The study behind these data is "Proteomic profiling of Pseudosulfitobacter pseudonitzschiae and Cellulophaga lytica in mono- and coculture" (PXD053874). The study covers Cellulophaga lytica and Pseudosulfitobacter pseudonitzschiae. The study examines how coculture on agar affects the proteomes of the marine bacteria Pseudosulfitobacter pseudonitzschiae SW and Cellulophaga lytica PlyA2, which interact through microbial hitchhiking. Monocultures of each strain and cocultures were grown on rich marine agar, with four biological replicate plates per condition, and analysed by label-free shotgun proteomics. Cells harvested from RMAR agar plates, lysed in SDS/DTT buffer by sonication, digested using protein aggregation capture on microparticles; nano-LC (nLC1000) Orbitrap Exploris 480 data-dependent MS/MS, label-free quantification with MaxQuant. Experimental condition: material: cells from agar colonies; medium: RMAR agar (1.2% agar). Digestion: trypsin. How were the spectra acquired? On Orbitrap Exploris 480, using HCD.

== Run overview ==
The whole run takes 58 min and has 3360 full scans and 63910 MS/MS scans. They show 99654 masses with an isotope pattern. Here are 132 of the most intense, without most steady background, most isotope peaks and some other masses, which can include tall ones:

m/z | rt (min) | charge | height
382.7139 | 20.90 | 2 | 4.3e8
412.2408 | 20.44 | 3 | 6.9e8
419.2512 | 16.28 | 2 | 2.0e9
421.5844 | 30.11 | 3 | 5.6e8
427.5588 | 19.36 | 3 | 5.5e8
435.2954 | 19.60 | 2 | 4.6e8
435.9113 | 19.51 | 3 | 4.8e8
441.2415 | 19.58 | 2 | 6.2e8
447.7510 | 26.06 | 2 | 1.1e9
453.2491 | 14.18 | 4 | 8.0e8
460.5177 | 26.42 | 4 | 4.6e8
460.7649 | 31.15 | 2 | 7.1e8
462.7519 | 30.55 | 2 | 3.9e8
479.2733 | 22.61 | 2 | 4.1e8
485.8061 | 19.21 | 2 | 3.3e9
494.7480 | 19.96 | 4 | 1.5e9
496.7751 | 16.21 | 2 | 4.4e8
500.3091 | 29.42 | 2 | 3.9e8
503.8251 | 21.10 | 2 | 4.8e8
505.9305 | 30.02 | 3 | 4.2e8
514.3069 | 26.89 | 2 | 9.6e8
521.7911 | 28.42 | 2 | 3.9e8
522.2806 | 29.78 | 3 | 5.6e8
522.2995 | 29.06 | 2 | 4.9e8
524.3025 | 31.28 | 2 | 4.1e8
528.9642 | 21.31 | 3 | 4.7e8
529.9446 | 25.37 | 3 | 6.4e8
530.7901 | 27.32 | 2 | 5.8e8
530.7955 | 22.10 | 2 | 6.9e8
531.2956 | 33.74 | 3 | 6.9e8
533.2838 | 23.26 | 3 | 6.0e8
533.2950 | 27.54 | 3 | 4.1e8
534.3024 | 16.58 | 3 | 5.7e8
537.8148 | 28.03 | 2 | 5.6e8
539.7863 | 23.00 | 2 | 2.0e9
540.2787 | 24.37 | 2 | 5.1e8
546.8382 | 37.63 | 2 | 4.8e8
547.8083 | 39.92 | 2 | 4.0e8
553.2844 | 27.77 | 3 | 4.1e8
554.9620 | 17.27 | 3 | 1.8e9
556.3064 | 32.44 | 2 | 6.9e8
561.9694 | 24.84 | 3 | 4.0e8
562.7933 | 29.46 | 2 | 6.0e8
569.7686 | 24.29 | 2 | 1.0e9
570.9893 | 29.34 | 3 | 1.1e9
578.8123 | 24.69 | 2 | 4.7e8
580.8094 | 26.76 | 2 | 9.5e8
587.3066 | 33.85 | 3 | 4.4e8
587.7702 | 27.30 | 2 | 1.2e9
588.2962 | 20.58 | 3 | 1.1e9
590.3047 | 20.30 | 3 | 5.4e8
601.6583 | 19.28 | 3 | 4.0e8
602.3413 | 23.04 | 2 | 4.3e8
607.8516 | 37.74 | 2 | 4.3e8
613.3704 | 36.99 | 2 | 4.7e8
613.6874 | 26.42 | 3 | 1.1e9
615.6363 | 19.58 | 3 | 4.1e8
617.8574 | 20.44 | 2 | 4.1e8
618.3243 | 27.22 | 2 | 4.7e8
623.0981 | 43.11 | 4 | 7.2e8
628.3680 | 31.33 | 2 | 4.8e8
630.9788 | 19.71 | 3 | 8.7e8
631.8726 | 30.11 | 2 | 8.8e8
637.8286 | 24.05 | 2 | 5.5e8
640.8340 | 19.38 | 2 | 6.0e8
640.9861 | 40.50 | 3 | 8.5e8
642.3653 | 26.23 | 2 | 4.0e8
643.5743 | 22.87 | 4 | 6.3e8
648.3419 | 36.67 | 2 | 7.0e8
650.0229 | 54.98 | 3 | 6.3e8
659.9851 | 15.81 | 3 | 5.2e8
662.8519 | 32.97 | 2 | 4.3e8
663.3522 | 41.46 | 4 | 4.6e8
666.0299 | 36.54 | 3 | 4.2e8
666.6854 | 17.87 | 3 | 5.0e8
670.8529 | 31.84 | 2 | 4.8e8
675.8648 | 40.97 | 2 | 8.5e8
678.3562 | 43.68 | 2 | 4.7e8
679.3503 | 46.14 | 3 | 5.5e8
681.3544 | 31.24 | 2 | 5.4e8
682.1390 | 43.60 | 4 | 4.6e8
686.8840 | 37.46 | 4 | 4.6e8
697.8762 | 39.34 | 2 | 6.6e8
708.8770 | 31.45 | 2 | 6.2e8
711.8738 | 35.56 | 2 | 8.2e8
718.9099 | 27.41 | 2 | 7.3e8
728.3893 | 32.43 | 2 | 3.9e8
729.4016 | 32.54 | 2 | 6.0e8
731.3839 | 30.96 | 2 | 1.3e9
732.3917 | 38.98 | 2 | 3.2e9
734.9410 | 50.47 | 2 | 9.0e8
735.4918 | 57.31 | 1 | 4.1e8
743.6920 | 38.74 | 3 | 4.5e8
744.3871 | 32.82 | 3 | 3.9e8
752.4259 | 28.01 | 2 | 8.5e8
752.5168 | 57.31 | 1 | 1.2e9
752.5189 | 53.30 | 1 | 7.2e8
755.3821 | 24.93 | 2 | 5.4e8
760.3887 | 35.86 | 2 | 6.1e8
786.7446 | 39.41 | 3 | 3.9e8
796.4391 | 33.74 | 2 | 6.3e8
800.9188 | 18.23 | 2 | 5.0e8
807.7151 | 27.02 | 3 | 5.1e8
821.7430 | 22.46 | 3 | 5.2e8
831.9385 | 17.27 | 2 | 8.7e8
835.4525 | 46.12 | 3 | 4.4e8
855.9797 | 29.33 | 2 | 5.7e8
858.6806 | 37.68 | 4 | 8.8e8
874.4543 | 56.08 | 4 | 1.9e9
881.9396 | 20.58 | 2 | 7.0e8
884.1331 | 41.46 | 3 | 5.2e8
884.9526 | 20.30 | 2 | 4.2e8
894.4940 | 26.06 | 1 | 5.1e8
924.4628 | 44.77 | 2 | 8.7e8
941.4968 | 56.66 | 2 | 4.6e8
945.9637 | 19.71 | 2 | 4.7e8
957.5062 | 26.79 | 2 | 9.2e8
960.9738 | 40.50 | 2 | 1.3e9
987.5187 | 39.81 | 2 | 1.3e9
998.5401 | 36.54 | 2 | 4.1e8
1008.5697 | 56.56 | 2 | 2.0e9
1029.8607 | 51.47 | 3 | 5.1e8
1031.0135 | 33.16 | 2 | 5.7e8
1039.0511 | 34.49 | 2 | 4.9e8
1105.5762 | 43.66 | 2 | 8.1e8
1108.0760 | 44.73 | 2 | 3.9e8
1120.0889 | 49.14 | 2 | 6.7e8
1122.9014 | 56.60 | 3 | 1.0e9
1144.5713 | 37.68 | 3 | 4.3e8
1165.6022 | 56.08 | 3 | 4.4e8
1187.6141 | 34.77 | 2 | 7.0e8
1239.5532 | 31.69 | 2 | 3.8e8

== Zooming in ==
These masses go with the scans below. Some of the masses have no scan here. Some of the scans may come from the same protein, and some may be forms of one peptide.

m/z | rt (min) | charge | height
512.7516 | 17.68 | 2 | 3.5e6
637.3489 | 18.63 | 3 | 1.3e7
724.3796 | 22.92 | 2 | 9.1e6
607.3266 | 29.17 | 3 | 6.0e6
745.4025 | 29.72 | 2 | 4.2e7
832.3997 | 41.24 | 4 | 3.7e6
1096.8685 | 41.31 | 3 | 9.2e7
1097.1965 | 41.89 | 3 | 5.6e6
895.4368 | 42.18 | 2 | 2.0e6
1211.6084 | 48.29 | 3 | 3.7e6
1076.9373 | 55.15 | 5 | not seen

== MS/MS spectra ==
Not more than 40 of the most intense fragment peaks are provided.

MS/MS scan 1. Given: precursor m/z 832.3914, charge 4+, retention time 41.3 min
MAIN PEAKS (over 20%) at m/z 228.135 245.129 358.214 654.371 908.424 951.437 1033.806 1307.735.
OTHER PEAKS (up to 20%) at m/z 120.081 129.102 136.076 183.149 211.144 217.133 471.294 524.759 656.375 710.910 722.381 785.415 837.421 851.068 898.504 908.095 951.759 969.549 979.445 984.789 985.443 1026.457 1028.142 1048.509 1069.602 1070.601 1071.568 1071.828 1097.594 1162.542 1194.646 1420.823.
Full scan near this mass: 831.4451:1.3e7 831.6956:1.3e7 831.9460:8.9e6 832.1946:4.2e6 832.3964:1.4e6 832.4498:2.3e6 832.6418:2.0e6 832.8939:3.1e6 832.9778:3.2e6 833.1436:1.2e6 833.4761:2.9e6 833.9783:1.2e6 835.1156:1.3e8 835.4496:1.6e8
Fragment ions:
y6	722.381
y7 +D	837.421
y8 +N	951.437
y9 +P	1048.509
y9²⁺	524.759
y10 +N	1162.542
y24³⁺	908.095
y26³⁺ +TE	984.789
y27³⁺ +F	1033.806
y28³⁺ +N	1071.828
b2 +IN	228.135
b18²⁺	1026.457
imm F	120.081
y24³⁺ iso1	908.424
Proposed peptide: INFTEGDTKFDTNGVQFVINPNDEFGLTR + a potassium ion in place of a proton (+37.956 Da) (site open) 40%

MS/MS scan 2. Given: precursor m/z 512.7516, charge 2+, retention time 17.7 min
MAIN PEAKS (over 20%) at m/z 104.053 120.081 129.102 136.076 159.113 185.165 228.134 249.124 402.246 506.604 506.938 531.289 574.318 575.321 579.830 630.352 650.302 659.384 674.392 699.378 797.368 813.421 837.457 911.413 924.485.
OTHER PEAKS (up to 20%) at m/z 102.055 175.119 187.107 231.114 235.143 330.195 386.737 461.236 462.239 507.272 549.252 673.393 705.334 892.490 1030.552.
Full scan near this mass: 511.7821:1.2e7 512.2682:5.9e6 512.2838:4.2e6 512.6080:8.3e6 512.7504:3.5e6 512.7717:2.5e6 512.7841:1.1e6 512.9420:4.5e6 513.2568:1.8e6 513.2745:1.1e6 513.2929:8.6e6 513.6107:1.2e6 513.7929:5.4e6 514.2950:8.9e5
Fragment ions:
y5	549.252
y6 +T	650.302
y7 +F	797.368
y8 +N	911.413
b2 +IN	228.134
y1-H2O	129.102
imm E	102.055
imm F	120.081
Proposed peptide: INFTEGDTK 90%

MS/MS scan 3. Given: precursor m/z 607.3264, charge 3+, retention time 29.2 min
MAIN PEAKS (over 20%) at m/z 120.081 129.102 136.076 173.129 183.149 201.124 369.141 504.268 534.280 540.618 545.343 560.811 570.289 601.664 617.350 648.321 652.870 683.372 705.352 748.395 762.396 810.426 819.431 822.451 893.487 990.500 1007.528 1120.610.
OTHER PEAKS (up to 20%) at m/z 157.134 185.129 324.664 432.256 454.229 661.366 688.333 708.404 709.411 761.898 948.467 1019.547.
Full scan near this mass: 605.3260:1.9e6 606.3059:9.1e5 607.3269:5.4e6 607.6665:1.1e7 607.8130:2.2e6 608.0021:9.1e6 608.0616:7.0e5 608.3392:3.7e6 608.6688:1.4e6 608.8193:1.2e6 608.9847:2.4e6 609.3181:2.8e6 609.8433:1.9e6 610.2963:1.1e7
Fragment ions:
y6	648.321
y6²⁺	324.664
y9 +SNV	948.467
y1-H2O	129.102
Proposed peptide: MKILVC[+71.0371]ISNVPDTTSK 60%

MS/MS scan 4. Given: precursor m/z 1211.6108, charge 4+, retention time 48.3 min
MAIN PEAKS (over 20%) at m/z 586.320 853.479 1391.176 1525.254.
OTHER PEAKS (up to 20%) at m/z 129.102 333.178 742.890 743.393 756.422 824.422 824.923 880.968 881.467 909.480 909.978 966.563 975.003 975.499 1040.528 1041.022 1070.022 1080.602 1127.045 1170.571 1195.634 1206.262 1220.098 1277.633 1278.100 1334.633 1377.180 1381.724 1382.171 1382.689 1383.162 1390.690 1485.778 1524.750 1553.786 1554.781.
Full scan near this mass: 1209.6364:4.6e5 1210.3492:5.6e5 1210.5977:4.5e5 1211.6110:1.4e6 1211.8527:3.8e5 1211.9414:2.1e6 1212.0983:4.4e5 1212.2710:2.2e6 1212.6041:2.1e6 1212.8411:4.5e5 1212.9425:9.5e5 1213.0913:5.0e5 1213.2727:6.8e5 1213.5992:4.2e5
Fragment ions: no assignments
Proposed peptide: none found
Some peaks fit a peptide that may have been co-isolated: KFEIERPEQVIDYLGMMGDSVDNIPGLPGVGEK/3 at m/z 1211.61, with y3 333.178, y6 586.320, y8 756.422, y9 853.479, y10 966.563, y11 1080.602, y12 1195.634, y14 1381.724, y16 1553.786

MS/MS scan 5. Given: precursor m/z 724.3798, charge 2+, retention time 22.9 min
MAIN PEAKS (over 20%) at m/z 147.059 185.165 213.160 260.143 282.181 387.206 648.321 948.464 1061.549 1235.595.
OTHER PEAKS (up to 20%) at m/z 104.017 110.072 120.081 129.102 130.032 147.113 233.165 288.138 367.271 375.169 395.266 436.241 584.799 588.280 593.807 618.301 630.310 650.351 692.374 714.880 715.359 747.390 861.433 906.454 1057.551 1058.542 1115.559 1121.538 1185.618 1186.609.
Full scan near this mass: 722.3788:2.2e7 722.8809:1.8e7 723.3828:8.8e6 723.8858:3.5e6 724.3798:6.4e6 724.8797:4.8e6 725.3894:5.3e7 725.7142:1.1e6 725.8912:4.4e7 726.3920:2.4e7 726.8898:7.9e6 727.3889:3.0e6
Fragment ions:
y1 +K	147.113
y4 +TTS	436.241
y6 +PD	648.321
y7 +V	747.390
y8 +N	861.433
y9 +S	948.464
y10 +I	1061.549
y11 +C[+71.0371]	1235.595
y11²⁺	618.301
b2 +LV	213.160
b3 +C[+71.0371]	387.206
y1-H2O	129.102
y6-H2O	630.310
a2	185.165
C[+71.0371]I-CO internal	260.143
C[+71.0371]I internal	288.138
C[+71.0371]IS internal	375.169
Proposed peptide: LVC[+71.0371]ISNVPDTTSK 90%

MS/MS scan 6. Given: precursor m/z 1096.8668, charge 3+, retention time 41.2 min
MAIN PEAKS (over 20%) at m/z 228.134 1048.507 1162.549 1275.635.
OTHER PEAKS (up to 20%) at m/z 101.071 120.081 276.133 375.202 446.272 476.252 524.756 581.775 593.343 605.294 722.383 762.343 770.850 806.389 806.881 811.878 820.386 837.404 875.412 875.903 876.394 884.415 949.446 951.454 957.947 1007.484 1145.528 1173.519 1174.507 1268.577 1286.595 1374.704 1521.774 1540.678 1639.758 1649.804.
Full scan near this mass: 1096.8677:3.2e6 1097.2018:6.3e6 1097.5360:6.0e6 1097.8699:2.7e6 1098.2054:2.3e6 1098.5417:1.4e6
Fragment ions:
y4	446.272
y5 +F	593.343
y6 +E	722.383
y7 +D	837.404
y8 +N	951.454
y9 +P	1048.507
y9²⁺	524.756
y10 +N	1162.549
y10²⁺	581.775
y11 +I	1275.635
y12 +V	1374.704
y13 +F	1521.774
b2 +IN	228.134
b3 +F	375.202
b4 +T	476.252
b5 +E	605.294
b11	1268.577
b14 +TNG	1540.678
b14²⁺	770.850
b15 +V	1639.758
b15²⁺	820.386
b16²⁺ +Q	884.415
b17²⁺ +F	957.947
b18²⁺ +V	1007.484
y10-NH3	1145.528
b14-NH3²⁺	762.343
b15-NH3²⁺	811.878
b16-H2O²⁺	875.412
b16-NH3²⁺	875.903
QF internal	276.133
imm Q	101.071
imm F	120.081
Proposed peptide: INFTEGDTKFDTNGVQFVINPNDEFGLTR 99%

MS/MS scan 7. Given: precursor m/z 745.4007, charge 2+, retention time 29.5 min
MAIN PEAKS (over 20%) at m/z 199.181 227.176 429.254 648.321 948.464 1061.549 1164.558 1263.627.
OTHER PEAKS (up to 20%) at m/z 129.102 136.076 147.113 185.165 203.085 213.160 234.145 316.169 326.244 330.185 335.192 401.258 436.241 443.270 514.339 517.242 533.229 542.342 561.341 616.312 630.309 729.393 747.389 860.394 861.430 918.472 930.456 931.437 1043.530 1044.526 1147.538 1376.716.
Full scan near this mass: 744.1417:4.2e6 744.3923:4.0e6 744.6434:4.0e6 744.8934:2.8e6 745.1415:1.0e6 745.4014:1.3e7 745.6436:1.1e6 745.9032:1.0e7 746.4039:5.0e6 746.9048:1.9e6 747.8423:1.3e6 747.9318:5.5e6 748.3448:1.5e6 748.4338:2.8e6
Compared with scan 5, this peptide measures about 42.04 Da heavier. The peaks in common include scan 5's y1, y4, y6, y7, y8, y9 and y10. Shifted by that mass: scan 5's b3 to 429.254 (b4 here).
Fragment ions:
y1 +K	147.113
y2 +S	234.145
y3 +T	335.192
y4 +T	436.241
y6 +PD	648.321
y7 +V	747.389
y8 +N	861.430
y9 +S	948.464
y10 +I	1061.549
y11 +C	1164.558
y12 +V	1263.627
y13 +L	1376.716
b2 +IL	227.176
b3 +V	326.244
b4 +C	429.254
b5 +I	542.342
y1-H2O	129.102
y6-H2O	630.309
y9-H2O	930.456
y9-NH3	931.437
y10-H2O	1043.530
y10-NH3	1044.526
y11-NH3	1147.538
a2	199.181
a4	401.258
a5	514.339
LV-CO internal	185.165
VC internal	203.085
LV internal	213.160
LVC internal	316.169
Proposed peptide: ILVCISNVPDTTSK 90%

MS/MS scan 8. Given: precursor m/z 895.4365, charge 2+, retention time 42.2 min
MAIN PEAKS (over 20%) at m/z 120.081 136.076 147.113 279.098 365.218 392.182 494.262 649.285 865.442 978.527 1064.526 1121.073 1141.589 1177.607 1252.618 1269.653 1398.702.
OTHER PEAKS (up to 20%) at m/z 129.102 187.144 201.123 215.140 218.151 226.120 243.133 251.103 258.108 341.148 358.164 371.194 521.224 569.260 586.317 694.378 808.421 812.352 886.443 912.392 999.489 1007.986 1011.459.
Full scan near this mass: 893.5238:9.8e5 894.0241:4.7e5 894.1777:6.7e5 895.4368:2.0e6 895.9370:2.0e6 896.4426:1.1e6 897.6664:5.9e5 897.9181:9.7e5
Fragment ions:
y1 +K	147.113
y2 +A	218.151
y3 +F	365.218
y4 +E	494.262
y6 +TV	694.378
y7 +N	808.421
y8 +G	865.442
y9 +L	978.527
y10 +Y	1141.589
y11 +Q	1269.653
y12 +E	1398.702
b2 +YD	279.098
b3 +L	392.182
b4 +E	521.224
b5 +Q	649.285
b6 +Y	812.352
y1-H2O	129.102
y2-NH3	201.123
y11-NH3	1252.618
a2	251.103
LE-CO internal	215.140
LE internal	243.133
EQ internal	258.108
DLE internal	358.164
LEQ internal	371.194
imm F	120.081
imm Y	136.076
Proposed peptide: YDLEQYLGNTVEFAK 99%

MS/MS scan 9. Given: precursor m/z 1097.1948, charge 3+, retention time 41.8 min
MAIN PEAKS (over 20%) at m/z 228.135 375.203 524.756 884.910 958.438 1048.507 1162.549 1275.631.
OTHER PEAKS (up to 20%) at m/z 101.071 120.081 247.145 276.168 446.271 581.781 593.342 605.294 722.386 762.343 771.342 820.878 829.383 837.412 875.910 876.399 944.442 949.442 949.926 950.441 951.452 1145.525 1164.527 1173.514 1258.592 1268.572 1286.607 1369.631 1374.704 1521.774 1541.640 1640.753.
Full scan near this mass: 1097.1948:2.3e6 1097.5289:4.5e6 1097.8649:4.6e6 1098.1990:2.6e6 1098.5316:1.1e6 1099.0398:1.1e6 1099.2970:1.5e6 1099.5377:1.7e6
Relative to scan 6, the neutral mass is about 0.98 Da heavier. Shared peaks include that scan's y8, y9, y9²⁺, y10, y10²⁺, y11, y12 and y13. Shifted by that mass, divided by the ion's charge: scan 6's b14²⁺ to 771.342, b15 to 1640.753, b15²⁺ to 820.878, b16²⁺ to 884.910, b17²⁺ to 958.438.
Fragment ions:
y2 +TR	276.168
y4 +GL	446.271
y5 +F	593.342
y6 +E	722.386
y7 +D	837.412
y8 +N	951.452
y9 +P	1048.507
y9²⁺	524.756
y10 +N	1162.549
y10²⁺	581.781
y11 +I	1275.631
y12 +V	1374.704
y13 +F	1521.774
b2 +IN	228.135
b3 +F	375.203
b5 +TE	605.294
b11	1268.572
b12 +T	1369.631
b14²⁺ +N[+0.9840]G	771.342
b15 +V	1640.753
b15²⁺	820.878
b16²⁺ +Q	884.910
b17²⁺ +F	958.438
y10-NH3	1145.525
b14-H2O²⁺	762.343
b16-H2O²⁺	875.910
b16-NH3²⁺	876.399
b17-H2O²⁺	949.442
b17-NH3²⁺	949.926
FV internal	247.145
imm Q	101.071
imm F	120.081
Proposed peptide: INFTEGDTKFDTN[+0.9840]GVQFVINPNDEFGLTR 95%

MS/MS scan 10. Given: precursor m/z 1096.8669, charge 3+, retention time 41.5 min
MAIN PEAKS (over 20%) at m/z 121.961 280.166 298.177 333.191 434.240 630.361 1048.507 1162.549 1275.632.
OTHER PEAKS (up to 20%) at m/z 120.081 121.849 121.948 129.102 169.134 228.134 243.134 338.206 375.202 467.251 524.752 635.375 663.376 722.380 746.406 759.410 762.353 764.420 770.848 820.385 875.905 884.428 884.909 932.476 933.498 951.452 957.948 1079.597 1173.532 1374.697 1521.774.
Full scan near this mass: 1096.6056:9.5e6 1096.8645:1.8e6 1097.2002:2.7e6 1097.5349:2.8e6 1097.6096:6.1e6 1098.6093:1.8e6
Same precursor as scan 6 and at about the same time. Recurring here: scan 6's y6, y8, y9, y9²⁺, y10, y11, y12 and y13.
Fragment ions:
y6	722.380
y8 +ND	951.452
y9 +P	1048.507
y9²⁺	524.752
y10 +N	1162.549
y11 +I	1275.632
y12 +V	1374.697
y13 +F	1521.774
b2 +IN	228.134
b3 +F	375.202
b14²⁺	770.848
b15²⁺ +V	820.385
b17²⁺ +QF	957.948
b16-NH3²⁺	875.905
imm F	120.081
Proposed peptide: INFTEGDTKFDTNGVQFVINPNDEFGLTR 90%

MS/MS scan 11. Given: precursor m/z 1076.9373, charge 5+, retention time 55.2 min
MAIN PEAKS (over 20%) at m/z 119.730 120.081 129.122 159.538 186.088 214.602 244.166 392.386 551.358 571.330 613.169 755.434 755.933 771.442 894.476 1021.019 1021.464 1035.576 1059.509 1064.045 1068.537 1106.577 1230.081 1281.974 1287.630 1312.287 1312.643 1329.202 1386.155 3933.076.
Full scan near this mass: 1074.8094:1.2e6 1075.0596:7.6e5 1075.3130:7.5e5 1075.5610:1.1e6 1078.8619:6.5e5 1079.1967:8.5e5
Fragment ions: no assignments
Proposed peptide: no confident match

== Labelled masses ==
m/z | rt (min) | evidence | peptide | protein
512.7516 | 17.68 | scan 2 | INFTEGDTK | Electron transfer flavoprotein subunit beta (F0RD76)
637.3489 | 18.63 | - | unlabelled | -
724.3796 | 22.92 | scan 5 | LVC[+71.0371]ISNVPDTTSK | Electron transfer flavoprotein subunit beta (F0RD76)
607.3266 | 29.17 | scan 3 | MKILVC[+71.0371]ISNVPDTTSK (uncertain) | Electron transfer flavoprotein subunit beta (F0RD76), if the peptide is right
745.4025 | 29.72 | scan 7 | ILVCISNVPDTTSK | Electron transfer flavoprotein subunit beta (F0RD76)
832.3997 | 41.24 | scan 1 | INFTEGDTKFDTNGVQFVINPNDEFGLTR and a potassium ion in place of a proton (+37.956 Da), position not fixed by the fragments (only a guess) | Electron transfer flavoprotein subunit beta (F0RD76), if the peptide is right
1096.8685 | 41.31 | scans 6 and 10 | INFTEGDTKFDTNGVQFVINPNDEFGLTR | Electron transfer flavoprotein subunit beta (F0RD76)
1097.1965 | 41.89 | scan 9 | INFTEGDTKFDTN[+0.9840]GVQFVINPNDEFGLTR | Electron transfer flavoprotein subunit beta (F0RD76)
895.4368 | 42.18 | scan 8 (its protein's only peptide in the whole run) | YDLEQYLGNTVEFAK | Male sterility domain protein (F0RE82) (rests on one peptide)
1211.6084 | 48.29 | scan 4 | unlabelled | -
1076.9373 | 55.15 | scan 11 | unlabelled | -

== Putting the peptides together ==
- Scans 2, 5, 6, 7, 9 and 10: 4 peptides of Electron transfer flavoprotein subunit beta (Celly_1955, F0RD76). These scans cover residues 3-45 of its 248 residues. Scans 1 and 3 may belong here too.